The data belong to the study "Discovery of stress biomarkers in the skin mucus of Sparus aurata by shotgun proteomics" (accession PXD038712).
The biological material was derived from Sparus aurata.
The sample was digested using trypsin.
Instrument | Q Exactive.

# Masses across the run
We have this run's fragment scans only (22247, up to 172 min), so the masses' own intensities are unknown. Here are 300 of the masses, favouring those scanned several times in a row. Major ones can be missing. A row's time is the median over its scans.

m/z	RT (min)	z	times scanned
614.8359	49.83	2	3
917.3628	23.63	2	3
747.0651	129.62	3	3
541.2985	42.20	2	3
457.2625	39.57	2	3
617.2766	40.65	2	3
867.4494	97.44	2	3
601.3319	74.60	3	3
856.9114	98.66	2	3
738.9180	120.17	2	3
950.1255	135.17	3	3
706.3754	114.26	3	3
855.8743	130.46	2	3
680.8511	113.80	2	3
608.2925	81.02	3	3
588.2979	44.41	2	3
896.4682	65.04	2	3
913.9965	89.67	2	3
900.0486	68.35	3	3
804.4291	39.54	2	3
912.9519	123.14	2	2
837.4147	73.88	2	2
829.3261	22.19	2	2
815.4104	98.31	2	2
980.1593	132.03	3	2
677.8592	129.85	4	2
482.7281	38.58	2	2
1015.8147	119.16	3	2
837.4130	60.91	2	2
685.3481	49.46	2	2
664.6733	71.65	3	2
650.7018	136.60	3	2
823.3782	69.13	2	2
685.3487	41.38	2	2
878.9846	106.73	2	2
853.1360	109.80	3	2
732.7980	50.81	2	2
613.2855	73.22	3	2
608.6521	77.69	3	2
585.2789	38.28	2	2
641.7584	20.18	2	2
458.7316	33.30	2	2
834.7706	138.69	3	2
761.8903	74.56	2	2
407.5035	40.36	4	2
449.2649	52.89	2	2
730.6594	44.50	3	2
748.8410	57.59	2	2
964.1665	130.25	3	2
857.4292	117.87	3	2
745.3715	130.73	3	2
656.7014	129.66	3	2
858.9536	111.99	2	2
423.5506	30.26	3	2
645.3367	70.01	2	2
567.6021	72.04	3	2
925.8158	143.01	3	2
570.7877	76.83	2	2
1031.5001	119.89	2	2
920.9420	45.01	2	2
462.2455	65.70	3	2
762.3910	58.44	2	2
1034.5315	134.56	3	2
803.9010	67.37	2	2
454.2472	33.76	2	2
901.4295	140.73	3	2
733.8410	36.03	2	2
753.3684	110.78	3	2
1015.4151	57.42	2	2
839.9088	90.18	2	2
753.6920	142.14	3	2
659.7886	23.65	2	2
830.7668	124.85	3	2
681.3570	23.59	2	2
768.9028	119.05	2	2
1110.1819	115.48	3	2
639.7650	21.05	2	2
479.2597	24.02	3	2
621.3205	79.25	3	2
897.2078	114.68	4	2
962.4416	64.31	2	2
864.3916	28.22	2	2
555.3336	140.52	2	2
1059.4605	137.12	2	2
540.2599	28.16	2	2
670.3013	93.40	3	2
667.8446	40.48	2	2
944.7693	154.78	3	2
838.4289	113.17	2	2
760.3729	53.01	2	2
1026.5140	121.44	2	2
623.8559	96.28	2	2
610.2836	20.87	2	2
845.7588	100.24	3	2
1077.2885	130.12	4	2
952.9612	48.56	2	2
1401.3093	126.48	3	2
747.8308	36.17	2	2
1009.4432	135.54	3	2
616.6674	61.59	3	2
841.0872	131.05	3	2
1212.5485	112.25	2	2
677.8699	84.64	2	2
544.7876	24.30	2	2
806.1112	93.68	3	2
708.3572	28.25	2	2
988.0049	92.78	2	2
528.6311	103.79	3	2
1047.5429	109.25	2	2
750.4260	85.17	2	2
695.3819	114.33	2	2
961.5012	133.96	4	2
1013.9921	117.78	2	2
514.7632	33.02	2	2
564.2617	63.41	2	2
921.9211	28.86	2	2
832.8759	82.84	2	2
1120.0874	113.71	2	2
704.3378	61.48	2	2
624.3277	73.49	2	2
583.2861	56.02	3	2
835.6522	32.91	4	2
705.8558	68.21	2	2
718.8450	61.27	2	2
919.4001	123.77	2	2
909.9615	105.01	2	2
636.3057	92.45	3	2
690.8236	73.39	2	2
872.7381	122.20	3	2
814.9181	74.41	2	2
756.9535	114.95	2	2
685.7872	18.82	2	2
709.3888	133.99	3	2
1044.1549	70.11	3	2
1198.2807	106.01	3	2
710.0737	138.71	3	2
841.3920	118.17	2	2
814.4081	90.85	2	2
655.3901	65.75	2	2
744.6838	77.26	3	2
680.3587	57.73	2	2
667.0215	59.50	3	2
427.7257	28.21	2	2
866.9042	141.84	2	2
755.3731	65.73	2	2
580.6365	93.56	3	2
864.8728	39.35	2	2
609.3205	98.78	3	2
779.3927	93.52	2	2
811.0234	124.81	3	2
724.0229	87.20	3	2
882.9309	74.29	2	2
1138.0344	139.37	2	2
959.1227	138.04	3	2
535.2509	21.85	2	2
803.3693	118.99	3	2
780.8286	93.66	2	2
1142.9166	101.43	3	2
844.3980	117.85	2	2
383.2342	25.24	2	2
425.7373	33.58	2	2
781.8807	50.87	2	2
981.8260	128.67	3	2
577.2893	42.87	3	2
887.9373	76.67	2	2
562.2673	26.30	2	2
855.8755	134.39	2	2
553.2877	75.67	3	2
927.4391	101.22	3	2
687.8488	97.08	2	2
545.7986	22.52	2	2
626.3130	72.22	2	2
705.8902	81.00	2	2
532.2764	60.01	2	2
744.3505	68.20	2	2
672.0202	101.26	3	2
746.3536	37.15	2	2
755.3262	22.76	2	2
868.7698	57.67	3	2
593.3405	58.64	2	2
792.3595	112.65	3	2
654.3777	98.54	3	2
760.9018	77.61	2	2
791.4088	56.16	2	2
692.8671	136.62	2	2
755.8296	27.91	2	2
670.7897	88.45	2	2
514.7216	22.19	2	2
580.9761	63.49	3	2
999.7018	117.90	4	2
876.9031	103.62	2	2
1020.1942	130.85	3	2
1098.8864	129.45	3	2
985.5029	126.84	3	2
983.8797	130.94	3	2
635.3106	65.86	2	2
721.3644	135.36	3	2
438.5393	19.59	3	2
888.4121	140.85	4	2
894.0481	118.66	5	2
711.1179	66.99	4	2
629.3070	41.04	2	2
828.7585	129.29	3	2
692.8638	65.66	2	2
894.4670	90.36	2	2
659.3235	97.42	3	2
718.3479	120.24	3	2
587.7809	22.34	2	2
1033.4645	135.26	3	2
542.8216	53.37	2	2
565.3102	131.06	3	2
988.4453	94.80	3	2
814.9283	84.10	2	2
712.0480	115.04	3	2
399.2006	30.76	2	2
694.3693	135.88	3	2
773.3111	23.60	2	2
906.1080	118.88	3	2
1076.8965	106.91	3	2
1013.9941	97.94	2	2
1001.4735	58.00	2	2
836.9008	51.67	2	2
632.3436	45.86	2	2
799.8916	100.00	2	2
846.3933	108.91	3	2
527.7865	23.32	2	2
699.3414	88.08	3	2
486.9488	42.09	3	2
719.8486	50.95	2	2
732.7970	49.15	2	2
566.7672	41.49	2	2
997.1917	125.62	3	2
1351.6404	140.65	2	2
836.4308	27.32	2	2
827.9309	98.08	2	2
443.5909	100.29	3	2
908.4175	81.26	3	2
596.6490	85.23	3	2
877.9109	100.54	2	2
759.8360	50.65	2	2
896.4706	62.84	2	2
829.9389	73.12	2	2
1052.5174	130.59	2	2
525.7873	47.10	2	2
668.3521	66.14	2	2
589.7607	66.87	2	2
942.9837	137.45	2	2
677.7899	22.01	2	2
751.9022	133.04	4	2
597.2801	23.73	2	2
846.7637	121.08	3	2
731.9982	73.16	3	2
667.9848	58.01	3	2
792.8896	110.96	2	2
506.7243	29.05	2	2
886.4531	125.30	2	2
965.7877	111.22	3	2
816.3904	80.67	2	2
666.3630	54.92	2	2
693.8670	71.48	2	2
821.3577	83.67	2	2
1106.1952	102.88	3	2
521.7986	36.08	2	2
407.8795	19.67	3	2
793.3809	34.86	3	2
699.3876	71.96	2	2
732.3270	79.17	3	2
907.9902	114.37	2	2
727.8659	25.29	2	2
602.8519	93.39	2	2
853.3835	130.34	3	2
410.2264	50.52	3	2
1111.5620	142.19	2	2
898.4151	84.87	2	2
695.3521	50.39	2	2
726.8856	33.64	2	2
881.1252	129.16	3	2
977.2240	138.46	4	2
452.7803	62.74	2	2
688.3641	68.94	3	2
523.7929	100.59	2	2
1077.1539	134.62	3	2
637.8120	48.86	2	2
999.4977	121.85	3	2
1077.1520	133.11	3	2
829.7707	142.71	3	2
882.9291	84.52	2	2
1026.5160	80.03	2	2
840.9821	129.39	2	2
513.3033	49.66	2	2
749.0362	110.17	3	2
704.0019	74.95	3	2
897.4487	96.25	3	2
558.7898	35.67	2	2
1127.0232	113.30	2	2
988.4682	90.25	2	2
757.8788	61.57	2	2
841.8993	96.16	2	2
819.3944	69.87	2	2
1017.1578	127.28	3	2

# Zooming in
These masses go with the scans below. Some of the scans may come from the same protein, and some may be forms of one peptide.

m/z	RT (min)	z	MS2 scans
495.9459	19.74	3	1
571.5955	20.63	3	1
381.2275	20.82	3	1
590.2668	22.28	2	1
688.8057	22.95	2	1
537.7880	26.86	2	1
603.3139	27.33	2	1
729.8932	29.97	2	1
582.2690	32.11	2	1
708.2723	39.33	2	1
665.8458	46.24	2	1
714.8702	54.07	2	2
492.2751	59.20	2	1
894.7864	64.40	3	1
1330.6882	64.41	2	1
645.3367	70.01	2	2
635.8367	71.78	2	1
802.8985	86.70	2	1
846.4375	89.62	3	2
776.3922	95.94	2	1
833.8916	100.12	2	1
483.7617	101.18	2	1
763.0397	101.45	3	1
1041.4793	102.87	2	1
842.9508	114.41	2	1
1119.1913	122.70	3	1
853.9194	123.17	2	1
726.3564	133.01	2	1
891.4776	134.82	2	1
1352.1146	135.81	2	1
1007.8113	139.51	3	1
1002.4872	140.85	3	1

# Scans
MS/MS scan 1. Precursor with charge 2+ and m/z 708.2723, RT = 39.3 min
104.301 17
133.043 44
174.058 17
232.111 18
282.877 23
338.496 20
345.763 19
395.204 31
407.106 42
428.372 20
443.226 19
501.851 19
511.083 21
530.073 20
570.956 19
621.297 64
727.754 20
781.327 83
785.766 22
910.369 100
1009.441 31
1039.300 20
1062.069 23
Peptide: MDC(cam)VEC(cam)PEGYR - near certain
Assignments: 133.043 = imm(C(cam)), 395.204 = y3, 407.106 = b3, 621.297 = y5, 781.327 = y6, 910.369 = y7, 1009.441 = y8

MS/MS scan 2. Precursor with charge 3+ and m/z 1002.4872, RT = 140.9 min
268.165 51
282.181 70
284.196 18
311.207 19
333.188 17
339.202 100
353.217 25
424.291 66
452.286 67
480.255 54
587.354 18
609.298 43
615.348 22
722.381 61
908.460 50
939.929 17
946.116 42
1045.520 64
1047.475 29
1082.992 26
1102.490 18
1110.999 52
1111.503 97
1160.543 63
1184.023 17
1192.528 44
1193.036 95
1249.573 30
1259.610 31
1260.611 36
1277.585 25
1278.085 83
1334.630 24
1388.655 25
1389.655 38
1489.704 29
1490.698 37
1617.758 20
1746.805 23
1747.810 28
Peptide: VAPALGLYGANTMEQTEVDHWLEFSAR - near certain
Assignments: 268.165 = b3, 282.181 = int PAL, 284.196 = int LGL, 311.207 = a4, 333.188 = y3, 339.202 = b4, 353.217 = int APAL, 424.291 = a5, 452.286 = b5, 480.255 = y4, 609.298 = y5, 615.348 = int PALGLY, 722.381 = y6, 908.460 = y7, 1045.520 = y8, 1102.490 = y19-NH3++, 1110.999 = y19++, 1111.503 = y19++ isotope, 1160.543 = y9, 1184.023 = y20-NH3++, 1192.528 = y20++, 1193.036 = y20++ isotope, 1259.610 = y10, 1260.611 = y10 isotope, 1277.585 = y22++, 1388.655 = y11, 1389.655 = y11 isotope, 1489.704 = y12, 1490.698 = y12 isotope, 1617.758 = y13

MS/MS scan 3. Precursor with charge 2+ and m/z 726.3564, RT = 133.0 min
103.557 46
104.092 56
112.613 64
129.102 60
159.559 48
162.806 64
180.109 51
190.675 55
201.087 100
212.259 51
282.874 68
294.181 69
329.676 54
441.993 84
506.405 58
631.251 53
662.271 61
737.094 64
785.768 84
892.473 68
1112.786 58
Peptide: EAVEMIADALDFK - very likely
Assignments: 129.102 = y1-H2O, 201.087 = b2, 294.181 = y2, 892.473 = y8

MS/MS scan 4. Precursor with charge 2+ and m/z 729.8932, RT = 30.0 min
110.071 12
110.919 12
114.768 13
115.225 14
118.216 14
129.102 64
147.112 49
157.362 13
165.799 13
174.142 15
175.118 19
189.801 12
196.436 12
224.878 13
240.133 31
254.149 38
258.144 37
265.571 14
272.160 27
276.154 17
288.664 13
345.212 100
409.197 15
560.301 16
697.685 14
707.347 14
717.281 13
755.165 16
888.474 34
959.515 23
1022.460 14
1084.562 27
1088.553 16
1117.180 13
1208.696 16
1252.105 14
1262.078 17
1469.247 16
Peptide: KELEAGGLTGGAVEK - near certain
Assignments: 129.102 = y1-H2O, 147.112 = y1, 240.133 = b2-H2O, 254.149 = int GLT-H2O, 258.144 = b2, 272.160 = int GLT, 276.154 = y2, 560.301 = y6, 888.474 = y10, 959.515 = y11, 1084.562 = b12, 1088.553 = y12

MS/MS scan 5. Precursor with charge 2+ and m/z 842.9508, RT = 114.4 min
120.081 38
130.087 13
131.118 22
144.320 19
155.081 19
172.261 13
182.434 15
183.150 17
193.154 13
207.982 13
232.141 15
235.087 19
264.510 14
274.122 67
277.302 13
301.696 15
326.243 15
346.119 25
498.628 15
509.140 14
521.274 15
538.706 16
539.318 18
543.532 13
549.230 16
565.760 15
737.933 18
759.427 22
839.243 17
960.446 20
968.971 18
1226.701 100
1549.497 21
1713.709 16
Peptide: LC(cam)GQPGLTVALAELDK - toss-up
Assignments: 130.087 = y1-NH3, 274.122 = b2, 346.119 = int C(cam)GQ, 539.318 = int PGLTVA, 759.427 = y7, 1226.701 = y12

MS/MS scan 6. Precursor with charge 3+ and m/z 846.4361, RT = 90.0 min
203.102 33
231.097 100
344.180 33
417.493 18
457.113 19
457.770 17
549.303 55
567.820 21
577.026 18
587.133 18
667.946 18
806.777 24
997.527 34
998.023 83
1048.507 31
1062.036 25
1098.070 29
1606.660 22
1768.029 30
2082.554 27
Peptide: TELAEPIAVRPTSETVMYPAYAK - toss-up
Assignments: 203.102 = a2, 231.097 = b2, 344.180 = b3, 549.303 = y5, 997.527 = y18++, 1062.036 = y19++

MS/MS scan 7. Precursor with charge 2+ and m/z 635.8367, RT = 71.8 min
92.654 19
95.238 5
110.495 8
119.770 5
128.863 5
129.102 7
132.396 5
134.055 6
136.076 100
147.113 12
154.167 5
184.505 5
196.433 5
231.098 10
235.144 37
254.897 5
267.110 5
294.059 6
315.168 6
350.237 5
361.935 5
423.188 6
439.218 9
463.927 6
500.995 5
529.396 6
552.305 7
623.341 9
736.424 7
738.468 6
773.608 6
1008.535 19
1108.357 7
Peptide: VYGSGALALYEK - near certain
Assignments: 129.102 = y1-H2O, 136.076 = imm(Y), 147.113 = y1, 235.144 = a2, 439.218 = y3, 552.305 = y4, 623.341 = y5, 736.424 = y6, 1008.535 = y10

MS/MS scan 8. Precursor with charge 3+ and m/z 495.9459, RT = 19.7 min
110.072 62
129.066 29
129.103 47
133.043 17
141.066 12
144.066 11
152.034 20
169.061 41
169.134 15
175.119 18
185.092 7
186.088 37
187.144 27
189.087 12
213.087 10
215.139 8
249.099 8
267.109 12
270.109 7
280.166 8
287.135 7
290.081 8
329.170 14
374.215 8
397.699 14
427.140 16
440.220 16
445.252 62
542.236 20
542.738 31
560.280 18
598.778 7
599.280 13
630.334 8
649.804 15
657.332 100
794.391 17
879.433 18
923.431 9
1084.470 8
Peptide: VKPVSSC(cam)ISQRPK - toss-up
Assignments: 129.103 = y1-H2O, 133.043 = imm(C(cam))

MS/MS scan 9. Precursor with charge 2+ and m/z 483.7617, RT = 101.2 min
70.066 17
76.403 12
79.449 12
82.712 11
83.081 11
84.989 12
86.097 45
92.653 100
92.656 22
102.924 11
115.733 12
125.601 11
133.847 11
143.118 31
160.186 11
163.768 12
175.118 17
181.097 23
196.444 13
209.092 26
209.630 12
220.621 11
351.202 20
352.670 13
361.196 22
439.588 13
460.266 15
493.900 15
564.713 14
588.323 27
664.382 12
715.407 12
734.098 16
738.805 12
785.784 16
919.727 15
Peptide: (pyro)-QPGLQVWR - near certain
Assignments: 70.066 = imm(P), 86.097 = imm(L/I), 175.118 = y1, 181.097 = a2, 209.092 = b2, 351.202 = y5++, 361.196 = y2, 460.266 = y3, 588.323 = y4

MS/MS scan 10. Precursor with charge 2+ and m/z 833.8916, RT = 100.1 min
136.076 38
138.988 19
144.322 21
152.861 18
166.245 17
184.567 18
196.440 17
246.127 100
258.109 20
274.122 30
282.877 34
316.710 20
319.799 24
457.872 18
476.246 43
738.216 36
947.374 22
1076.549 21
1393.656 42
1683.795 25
Peptide: C(cam)ITDTMQELVNQSK - toss-up
Assignments: 246.127 = a2, 258.109 = int QE, 274.122 = b2, 476.246 = y4, 1076.549 = y9, 1393.656 = y12

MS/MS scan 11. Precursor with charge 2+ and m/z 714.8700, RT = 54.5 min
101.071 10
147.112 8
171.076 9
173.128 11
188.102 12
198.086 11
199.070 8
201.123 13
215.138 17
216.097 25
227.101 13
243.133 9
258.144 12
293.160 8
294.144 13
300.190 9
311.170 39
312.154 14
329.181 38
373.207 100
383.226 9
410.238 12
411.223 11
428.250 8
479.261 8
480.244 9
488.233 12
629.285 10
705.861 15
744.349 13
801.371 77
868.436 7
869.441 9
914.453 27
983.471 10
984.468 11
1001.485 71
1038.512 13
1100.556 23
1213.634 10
Peptide: GASLVYTSVKEM(ox)K - likely
Assignments: 101.071 = a2, 147.112 = y1, 173.128 = int SL-CO, 188.102 = a3, 198.086 = b3-H2O, 201.123 = int SL, 216.097 = b3, 258.144 = int KE, 294.144 = y2, 300.190 = int SLV, 311.170 = b4-H2O, 329.181 = b4, 410.238 = b5-H2O, 428.250 = b5, 705.861 = precursor-H2O++, 983.471 = y8-H2O, 984.468 = y8-NH3, 1001.485 = y8, 1100.556 = y9, 1213.634 = y10

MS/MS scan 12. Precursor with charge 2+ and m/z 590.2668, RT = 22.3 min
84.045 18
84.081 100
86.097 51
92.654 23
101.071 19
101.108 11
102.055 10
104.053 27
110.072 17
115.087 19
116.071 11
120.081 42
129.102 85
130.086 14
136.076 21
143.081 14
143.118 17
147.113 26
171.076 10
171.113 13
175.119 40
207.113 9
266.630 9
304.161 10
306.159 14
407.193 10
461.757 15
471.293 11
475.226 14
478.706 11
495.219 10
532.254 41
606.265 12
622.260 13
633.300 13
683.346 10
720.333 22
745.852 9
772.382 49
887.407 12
Peptide: AAGGGM(ox)IMGNER - likely / AAGGGMIM(ox)GNER - long shot
The doubt is over which residue is modified.
Assignments (top candidate): 84.045 = imm(E-H2O), 86.097 = imm(L/I), 102.055 = imm(E), 104.053 = imm(M), 115.087 = a2, 143.081 = b2, 175.119 = y1, 304.161 = y2, 475.226 = y4, 606.265 = y5

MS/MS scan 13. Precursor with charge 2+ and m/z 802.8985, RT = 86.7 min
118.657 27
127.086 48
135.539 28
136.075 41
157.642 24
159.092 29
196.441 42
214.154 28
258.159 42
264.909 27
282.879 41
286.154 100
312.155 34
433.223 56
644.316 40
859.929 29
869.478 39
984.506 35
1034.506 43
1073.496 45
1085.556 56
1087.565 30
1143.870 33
Peptide: VWFVSNIDGTHMAK - very likely
Assignments: 159.092 = imm(W), 258.159 = a2, 286.154 = b2, 433.223 = b3, 644.316 = y6, 1073.496 = y10

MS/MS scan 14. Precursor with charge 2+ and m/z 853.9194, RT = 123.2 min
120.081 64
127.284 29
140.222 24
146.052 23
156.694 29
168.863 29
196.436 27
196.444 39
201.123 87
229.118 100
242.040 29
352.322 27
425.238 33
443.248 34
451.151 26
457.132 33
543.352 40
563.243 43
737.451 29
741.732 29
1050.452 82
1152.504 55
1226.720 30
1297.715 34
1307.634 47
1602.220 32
Peptide: VELTITPDFQWDDK - very likely
Assignments: 120.081 = imm(F), 201.123 = a2, 229.118 = b2, 425.238 = b4-H2O, 443.248 = b4, 563.243 = y4, 1050.452 = y8

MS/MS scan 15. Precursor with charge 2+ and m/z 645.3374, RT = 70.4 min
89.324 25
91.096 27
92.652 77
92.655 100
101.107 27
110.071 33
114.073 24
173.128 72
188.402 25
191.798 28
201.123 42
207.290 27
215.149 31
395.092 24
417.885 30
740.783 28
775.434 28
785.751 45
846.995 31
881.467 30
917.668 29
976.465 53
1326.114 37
Peptide: unknown

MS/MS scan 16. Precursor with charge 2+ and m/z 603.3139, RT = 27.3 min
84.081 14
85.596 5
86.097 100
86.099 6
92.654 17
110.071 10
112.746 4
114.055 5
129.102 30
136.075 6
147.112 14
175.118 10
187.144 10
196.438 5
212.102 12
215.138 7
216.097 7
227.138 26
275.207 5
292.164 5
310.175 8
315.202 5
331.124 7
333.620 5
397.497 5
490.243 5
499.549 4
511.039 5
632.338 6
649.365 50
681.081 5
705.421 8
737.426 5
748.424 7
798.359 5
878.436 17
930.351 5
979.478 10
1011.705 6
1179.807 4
Peptide: (ac)-ALTNDPNYKK - near certain
Assignments: 84.081 = imm(K-NH3), 86.097 = imm(L/I), 114.055 = b1, 129.102 = y1-H2O, 136.075 = imm(Y), 147.112 = y1, 187.144 = int LT-CO, 212.102 = int PN, 215.138 = int LT, 216.097 = int TN, 227.138 = b2, 275.207 = y2, 292.164 = int YK, 310.175 = b3-H2O, 331.124 = int TND, 490.243 = y8++, 632.338 = y5-NH3, 649.365 = y5, 878.436 = y7, 979.478 = y8

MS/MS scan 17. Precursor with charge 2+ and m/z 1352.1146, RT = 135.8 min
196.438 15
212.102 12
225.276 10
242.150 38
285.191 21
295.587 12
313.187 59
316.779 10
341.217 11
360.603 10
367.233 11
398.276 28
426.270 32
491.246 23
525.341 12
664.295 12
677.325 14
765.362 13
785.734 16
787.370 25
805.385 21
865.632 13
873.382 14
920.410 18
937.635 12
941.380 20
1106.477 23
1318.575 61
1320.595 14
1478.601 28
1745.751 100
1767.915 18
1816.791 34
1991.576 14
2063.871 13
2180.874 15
Peptide: ALGALVDSC(cam)APGLC(cam)PDWDQWDQTK - near certain
Assignments: 242.150 = b3, 285.191 = a4, 313.187 = b4, 341.217 = int GALV, 398.276 = a5, 426.270 = b5, 491.246 = y4, 525.341 = b6, 677.325 = y5, 787.370 = y6-H2O, 805.385 = y6, 873.382 = y14++, 920.410 = y7, 1318.575 = y10, 1478.601 = y11, 1745.751 = y14, 1816.791 = y15, 2063.871 = y17

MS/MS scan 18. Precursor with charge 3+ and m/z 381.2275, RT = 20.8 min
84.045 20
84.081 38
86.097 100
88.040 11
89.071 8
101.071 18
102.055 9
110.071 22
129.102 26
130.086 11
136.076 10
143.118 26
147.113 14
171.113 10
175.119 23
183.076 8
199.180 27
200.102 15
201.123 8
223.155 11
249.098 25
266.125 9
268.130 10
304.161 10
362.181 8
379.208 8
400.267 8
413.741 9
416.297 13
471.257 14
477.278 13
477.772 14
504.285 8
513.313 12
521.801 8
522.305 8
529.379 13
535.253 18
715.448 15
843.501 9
Peptide: VAQQGELLRK - near certain
Assignments: 84.045 = imm(E-H2O), 84.081 = imm(K-NH3), 86.097 = imm(L/I), 101.071 = imm(Q), 102.055 = imm(E), 129.102 = y1-H2O, 130.086 = y1-NH3, 143.118 = a2, 147.113 = y1, 171.113 = b2, 413.741 = y7-NH3++, 416.297 = y3, 477.278 = y8-H2O++, 477.772 = y8-NH3++, 521.801 = y9++, 522.305 = y9++ isotope, 529.379 = y4, 715.448 = y6, 843.501 = y7

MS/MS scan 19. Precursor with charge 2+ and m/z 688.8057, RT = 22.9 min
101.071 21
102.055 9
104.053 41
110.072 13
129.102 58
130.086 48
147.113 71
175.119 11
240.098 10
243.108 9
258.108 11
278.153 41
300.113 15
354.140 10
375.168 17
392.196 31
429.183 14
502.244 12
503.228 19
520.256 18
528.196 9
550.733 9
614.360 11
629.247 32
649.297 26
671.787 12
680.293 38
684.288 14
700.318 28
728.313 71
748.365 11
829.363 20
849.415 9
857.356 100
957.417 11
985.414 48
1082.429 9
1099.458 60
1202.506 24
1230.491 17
Peptide: C(pyrocam)RNNTVEQNMK - likely
Assignments: 101.071 = imm(Q), 102.055 = imm(E), 104.053 = imm(M), 129.102 = y1-H2O, 130.086 = y1-NH3, 147.113 = y1, 240.098 = int EQ-H2O, 243.108 = int QN, 258.108 = int EQ, 278.153 = y2, 300.113 = b2, 375.168 = y3-NH3, 392.196 = y3, 429.183 = b7++, 502.244 = y4-H2O, 503.228 = y4-NH3, 520.256 = y4, 528.196 = b4, 629.247 = b5, 649.297 = y5, 680.293 = precursor-NH3++, 700.318 = a6, 728.313 = b6, 748.365 = y6, 829.363 = a7, 849.415 = y7, 857.356 = b7, 957.417 = a8, 985.414 = b8, 1082.429 = b9-NH3, 1099.458 = b9, 1202.506 = a10, 1230.491 = b10

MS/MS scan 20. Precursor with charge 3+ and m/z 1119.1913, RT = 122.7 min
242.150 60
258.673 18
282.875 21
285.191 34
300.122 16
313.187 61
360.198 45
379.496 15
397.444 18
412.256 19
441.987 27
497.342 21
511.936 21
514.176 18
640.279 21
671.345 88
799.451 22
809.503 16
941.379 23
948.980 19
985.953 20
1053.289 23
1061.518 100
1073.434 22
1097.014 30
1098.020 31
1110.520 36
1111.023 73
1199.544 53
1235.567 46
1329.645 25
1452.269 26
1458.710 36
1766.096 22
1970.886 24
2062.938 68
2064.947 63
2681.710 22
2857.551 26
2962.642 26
Relative to scan 17, the neutral mass is about 652.34 Da heavier. Shared peaks include scan 17's b3 and b4. Shifted by that mass, divided by the ion's charge: scan 17's y5 to 1329.645 (y11 here), y10 to 1970.886 (y16 here), y14++ to 1199.544 (y20++ here).
Peptide: ALGALVDSC(cam)APGLC(cam)PDWDQWDQTKPVDNAR - very likely
Assignments: 242.150 = b3, 285.191 = a4, 313.187 = b4, 360.198 = y3, 671.345 = y6, 799.451 = y7, 985.953 = y16++, 1199.544 = y20++, 1329.645 = y11, 1970.886 = y16

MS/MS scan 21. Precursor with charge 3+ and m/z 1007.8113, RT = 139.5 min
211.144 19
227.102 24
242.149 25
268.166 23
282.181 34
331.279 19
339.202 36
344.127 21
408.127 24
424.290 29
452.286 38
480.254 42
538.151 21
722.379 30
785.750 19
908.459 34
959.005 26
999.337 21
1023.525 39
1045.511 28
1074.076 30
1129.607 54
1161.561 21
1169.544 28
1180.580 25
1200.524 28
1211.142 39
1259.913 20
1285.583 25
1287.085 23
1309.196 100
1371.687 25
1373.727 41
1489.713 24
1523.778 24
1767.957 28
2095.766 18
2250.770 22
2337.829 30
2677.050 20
Relative to scan 2, this peptide measures about 15.97 Da heavier. Shared peaks include that scan's b3, b4, b5, y4, y6, y7, y8 and y12. Shifted by that mass, divided by the ion's charge: scan 2's y20++ to 1200.524, y22++ to 1285.583.
Peptide: VAPALGLYGANTM(ox)EQTEVDHWLEFSAR - very likely
Assignments: 242.149 = int ALG, 268.166 = b3, 282.181 = int PAL, 339.202 = b4, 424.290 = a5, 452.286 = b5, 480.254 = y4, 722.379 = y6, 908.459 = y7, 1045.511 = y8, 1200.524 = y20++, 1285.583 = y22++, 1489.713 = y12

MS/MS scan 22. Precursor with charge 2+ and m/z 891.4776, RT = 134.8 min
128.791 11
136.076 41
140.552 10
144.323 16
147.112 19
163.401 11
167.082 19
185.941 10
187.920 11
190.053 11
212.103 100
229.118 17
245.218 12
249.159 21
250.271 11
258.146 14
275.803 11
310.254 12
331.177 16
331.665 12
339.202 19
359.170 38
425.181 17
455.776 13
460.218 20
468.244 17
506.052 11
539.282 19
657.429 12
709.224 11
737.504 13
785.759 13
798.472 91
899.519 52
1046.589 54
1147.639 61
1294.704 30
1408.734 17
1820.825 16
Peptide: YLPNFTFTPLQEAIK - near certain
Assignments: 136.076 = imm(Y), 147.112 = y1, 212.103 = int PN, 249.159 = a2, 339.202 = int PLQ, 359.170 = int PNF, 460.218 = int PNFT, 468.244 = int PLQE, 539.282 = int PLQEA, 798.472 = y7, 899.519 = y8, 1046.589 = y9, 1147.639 = y10, 1294.704 = y11, 1408.734 = y12

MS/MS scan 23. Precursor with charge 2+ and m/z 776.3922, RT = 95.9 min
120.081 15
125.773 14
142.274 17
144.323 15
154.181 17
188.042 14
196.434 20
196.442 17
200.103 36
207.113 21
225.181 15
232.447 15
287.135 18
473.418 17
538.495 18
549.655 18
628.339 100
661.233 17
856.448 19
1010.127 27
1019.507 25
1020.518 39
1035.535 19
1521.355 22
Peptide: AQSFVYIDPENIR - very likely
Assignments: 120.081 = imm(F), 200.103 = b2, 287.135 = b3, 628.339 = y5, 856.448 = y7, 1019.507 = y8

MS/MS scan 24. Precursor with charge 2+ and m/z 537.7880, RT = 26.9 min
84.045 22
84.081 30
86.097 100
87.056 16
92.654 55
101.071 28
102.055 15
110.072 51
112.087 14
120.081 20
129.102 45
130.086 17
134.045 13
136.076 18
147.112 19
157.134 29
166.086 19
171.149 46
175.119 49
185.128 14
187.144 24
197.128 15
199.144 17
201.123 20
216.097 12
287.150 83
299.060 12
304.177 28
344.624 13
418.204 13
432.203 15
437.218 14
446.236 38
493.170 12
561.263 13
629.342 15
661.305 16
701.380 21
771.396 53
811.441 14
Peptide: FRPIDEAAR - near certain
Assignments: 84.045 = imm(E-H2O), 86.097 = imm(L/I), 102.055 = imm(E), 112.087 = imm(R-NH3), 120.081 = imm(F), 175.119 = y1, 287.150 = b2-NH3, 304.177 = b2, 446.236 = y4, 561.263 = y5, 629.342 = b5, 771.396 = y7

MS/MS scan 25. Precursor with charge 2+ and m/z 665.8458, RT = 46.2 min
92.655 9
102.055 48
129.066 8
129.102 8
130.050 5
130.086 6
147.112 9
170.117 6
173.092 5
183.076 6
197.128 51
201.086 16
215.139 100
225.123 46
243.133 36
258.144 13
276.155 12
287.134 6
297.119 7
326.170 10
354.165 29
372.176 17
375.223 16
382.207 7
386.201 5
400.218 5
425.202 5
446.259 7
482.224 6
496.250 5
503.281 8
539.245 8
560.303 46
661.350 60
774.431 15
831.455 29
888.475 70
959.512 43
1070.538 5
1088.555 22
Relative to scan 4, this peptide measures about 128.09 Da lighter. Shared peaks include that scan's y1, y2, y6, y10, y11 and y12.
Peptide: ELEAGGLTGGAVEK - near certain
Assignments: 102.055 = a1, 129.066 = int AG, 129.102 = y1-H2O, 130.086 = y1-NH3, 147.112 = y1, 173.092 = int EA-CO, 183.076 = int EA-H2O, 201.086 = int EA, 215.139 = a2, 225.123 = b2-H2O, 243.133 = b2, 258.144 = y2-H2O, 276.155 = y2, 287.134 = int TGGA, 354.165 = b3-H2O, 372.176 = b3, 375.223 = y3, 425.202 = b4-H2O, 446.259 = y4, 482.224 = b5-H2O, 503.281 = y5, 539.245 = b6-H2O, 560.303 = y6, 661.350 = y7, 774.431 = y8, 831.455 = y9, 888.475 = y10, 959.512 = y11, 1070.538 = y12-H2O, 1088.555 = y12

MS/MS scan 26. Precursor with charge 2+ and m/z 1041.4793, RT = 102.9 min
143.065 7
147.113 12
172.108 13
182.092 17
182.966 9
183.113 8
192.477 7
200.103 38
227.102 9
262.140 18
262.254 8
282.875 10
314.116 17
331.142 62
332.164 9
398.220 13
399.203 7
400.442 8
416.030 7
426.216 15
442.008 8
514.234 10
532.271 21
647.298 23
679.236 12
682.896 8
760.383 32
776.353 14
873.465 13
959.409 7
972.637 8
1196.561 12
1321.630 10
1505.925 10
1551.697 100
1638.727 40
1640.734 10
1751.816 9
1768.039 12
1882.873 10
Peptide: QAMLSPEEC(cam)YILDNGVDK - near certain
Assignments: 147.113 = y1, 172.108 = a2, 182.092 = b2-H2O, 200.103 = b2, 227.102 = int PE, 262.140 = y2, 314.116 = b3-NH3, 331.142 = b3, 332.164 = int MLS, 426.216 = b4-H2O, 514.234 = b5-NH3, 532.271 = y5, 647.298 = y6, 679.236 = int PEEC(cam)Y, 760.383 = y7, 776.353 = y13++, 873.465 = y8, 1196.561 = y10, 1551.697 = y13, 1638.727 = y14, 1751.816 = y15

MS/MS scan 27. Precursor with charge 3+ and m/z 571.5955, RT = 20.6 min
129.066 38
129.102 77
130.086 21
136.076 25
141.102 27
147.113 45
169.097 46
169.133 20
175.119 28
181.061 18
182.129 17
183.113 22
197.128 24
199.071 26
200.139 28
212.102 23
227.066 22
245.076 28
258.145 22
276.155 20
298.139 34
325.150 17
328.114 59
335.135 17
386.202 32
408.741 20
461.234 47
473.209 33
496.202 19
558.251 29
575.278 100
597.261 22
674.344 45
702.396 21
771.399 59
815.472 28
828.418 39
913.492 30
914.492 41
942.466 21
Peptide: EDTPAEQNGPVNGQEK - near certain
Assignments: 129.102 = y1-H2O, 130.086 = y1-NH3, 141.102 = int PA-CO, 147.113 = y1, 169.097 = int PA, 169.133 = int PV-CO, 197.128 = int PV, 227.066 = b2-H2O, 245.076 = b2, 258.145 = y2-H2O, 276.155 = y2, 298.139 = int PAE, 328.114 = b3-H2O, 386.202 = y7++, 461.234 = y4, 496.202 = b5-H2O, 558.251 = y5-NH3, 575.278 = y5, 597.261 = int PAEQNG, 674.344 = y6, 771.399 = y7, 828.418 = y8, 942.466 = y9

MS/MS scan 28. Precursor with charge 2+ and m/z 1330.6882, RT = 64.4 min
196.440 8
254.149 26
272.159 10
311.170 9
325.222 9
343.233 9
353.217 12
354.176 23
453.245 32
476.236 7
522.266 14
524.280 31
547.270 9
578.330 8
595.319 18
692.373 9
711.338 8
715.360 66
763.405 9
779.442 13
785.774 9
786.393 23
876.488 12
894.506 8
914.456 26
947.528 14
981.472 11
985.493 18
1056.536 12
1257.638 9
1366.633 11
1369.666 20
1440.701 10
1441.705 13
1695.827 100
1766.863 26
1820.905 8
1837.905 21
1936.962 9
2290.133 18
Peptide: LASVPAGGAVAAPSAAGGGAAAAGAAPAAAEEK - very likely
Assignments: 254.149 = b3-H2O, 272.159 = b3, 311.170 = int AAPA, 353.217 = b4-H2O, 354.176 = int PAGGA, 453.245 = int PAGGAV, 476.236 = y4, 547.270 = y5, 578.330 = b7-H2O, 715.360 = y7, 786.393 = y8, 876.488 = b11-H2O, 894.506 = b11, 914.456 = y10, 947.528 = b12-H2O, 985.493 = y11, 1056.536 = y12, 1369.666 = y17, 1440.701 = y18, 1441.705 = y18 isotope, 1695.827 = y21, 1766.863 = y22, 1837.905 = y23, 1936.962 = y24, 2290.133 = y29

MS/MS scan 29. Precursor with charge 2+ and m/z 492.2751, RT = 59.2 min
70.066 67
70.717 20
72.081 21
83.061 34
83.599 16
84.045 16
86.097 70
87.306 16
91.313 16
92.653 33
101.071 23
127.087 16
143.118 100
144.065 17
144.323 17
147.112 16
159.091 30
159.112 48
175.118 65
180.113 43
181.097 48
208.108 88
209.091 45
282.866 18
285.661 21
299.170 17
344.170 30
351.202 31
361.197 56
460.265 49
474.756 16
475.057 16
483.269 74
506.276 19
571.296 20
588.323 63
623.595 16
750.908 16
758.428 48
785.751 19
Against scan 9, this peptide measures about 17.03 Da heavier. Recurring here: that scan's y1, y2, y3 and y4.
Peptide: QPGLQVWR - near certain
Assignments: 70.066 = imm(P), 72.081 = imm(V), 84.045 = imm(Q-NH3), 86.097 = imm(L/I), 101.071 = a1, 159.091 = imm(W), 175.118 = y1, 208.108 = b2-H2O, 209.091 = b2-NH3, 299.170 = int GLQ, 344.170 = y2-NH3, 361.197 = y2, 460.265 = y3, 483.269 = precursor-H2O++, 571.296 = y4-NH3, 588.323 = y4, 758.428 = y6

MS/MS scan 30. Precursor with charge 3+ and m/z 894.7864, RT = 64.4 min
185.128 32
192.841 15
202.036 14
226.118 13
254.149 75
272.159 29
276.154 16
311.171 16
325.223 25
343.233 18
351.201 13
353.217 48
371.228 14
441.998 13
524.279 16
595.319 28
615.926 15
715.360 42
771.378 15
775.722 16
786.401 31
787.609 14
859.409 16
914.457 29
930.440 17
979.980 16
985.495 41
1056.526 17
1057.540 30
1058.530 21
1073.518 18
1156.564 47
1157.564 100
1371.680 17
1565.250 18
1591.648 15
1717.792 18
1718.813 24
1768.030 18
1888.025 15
Peptide: no peptide assigned

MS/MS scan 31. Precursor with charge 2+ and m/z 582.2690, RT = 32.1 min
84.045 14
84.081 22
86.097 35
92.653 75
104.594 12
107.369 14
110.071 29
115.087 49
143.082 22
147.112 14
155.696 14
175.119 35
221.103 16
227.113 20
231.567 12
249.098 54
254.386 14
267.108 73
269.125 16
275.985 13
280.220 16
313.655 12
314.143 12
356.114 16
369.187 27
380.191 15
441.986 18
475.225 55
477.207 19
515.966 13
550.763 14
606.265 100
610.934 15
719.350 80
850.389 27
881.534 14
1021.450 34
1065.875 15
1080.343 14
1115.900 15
Peptide: AAGGGMIMGNER - near certain
Assignments: 84.045 = imm(E-H2O), 86.097 = imm(L/I), 115.087 = a2, 143.082 = b2, 175.119 = y1, 314.143 = b5, 475.225 = y4, 606.265 = y5, 719.350 = y6, 850.389 = y7, 1021.450 = y10

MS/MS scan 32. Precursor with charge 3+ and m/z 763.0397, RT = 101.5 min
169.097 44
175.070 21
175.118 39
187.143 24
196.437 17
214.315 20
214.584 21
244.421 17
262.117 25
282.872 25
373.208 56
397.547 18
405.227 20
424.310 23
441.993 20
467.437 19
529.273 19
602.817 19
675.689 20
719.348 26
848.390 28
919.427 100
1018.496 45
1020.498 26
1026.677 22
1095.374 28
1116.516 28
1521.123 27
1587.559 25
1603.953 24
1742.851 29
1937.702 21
Peptide: SSPAPAPAGLYEQVAEQGEMVR - very likely
Assignments: 175.070 = b2, 175.118 = y1, 405.227 = y3, 719.348 = y6, 848.390 = y7, 919.427 = y8, 1018.496 = y9

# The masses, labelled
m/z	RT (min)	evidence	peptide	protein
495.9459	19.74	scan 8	VKPVSSC(cam)ISQRPK (uncertain)	a variant or close relative of Alpha-2-macroglobulin domain-containing protein (A0A671V1M2), if the peptide is right
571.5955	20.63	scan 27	EDTPAEQNGPVNGQEK	HSPA4
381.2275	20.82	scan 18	VAQQGELLRK	EPRS1
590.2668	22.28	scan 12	AAGGGM(ox)IMGNER (site uncertain)	Keratin 18b (A0A671XAV3) (or a close relative)
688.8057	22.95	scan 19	C(pyrocam)RNNTVEQNMK (uncertain)	EPRS1, if the peptide is right
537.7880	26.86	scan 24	FRPIDEAAR	a variant or close relative of Uncharacterized protein (A0A671W8I2)
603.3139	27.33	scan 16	(ac)-ALTNDPNYKK	GPI
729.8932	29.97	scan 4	KELEAGGLTGGAVEK	GPI
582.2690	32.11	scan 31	AAGGGMIMGNER	Keratin 18b (A0A671XAV3) (or a close relative)
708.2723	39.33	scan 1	MDC(cam)VEC(cam)PEGYR	flna
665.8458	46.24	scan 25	ELEAGGLTGGAVEK	GPI
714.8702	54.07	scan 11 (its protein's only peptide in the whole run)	GASLVYTSVKEM(ox)K (uncertain)	DYNC1LI1, if the peptide is right (rests on one peptide)
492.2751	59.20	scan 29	QPGLQVWR	scinlb
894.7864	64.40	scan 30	no label	-
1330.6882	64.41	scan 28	LASVPAGGAVAAPSAAGGGAAAAGAAPAAAEEK	RPLP2
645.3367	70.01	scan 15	no label	-
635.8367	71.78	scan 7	VYGSGALALYEK	ATP5F1C
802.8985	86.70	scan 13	VWFVSNIDGTHMAK	GPI
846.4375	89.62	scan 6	TELAEPIAVRPTSETVMYPAYAK (uncertain)	EPRS1, if the peptide is right
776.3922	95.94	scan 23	AQSFVYIDPENIR	Alpha-2-macroglobulin domain-containing protein (A0A671V1M2)
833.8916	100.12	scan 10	C(cam)ITDTMQELVNQSK (uncertain)	NUP155, if the peptide is right
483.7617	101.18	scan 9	(pyro)-QPGLQVWR	scinlb
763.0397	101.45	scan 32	SSPAPAPAGLYEQVAEQGEMVR	EPRS1
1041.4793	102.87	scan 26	QAMLSPEEC(cam)YILDNGVDK	scinlb
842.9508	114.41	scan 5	LC(cam)GQPGLTVALAELDK (uncertain)	EPRS1, if the peptide is right
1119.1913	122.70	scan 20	ALGALVDSC(cam)APGLC(cam)PDWDQWDQTKPVDNAR	flna
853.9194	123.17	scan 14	VELTITPDFQWDDK	SNRNP200
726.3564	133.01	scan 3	EAVEMIADALDFK	GFUS
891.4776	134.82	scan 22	YLPNFTFTPLQEAIK	GFUS
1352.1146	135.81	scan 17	ALGALVDSC(cam)APGLC(cam)PDWDQWDQTK	flna
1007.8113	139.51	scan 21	VAPALGLYGANTM(ox)EQTEVDHWLEFSAR	EPRS1
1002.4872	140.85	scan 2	VAPALGLYGANTMEQTEVDHWLEFSAR	EPRS1

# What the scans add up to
- Scans 1, 17 and 20: 3 peptides of Filamin A (flna, A0A671TL89). These scans cover residues 197-226 and 2391-2401 of its 2561 residues.
- Scans 2, 18, 21 and 32: 3 peptides of Bifunctional glutamate/proline--tRNA ligase (EPRS1, A0A671YUF6). These scans cover residues 60-86, 836-845 and 983-1004 of its 1675 residues. Scans 5, 6 and 19 may belong here too.
- Scans 3 and 22: 2 peptides of GDP-L-fucose synthase (GFUS, A0A671VRG1). These scans cover residues 307-319 and 345-359 of its 374 residues.
- Scans 4, 13, 16 and 25: 4 peptides of Glucose-6-phosphate isomerase (GPI, A0A671TGH4). These scans cover residues 2-11, 178-191 and 450-464 of its 557 residues.
- Scans 9, 26 and 29: 2 peptides of Scinderin like b (scinlb, A0A671XSP4). These scans cover residues 13-20 and 278-295 of its 731 residues.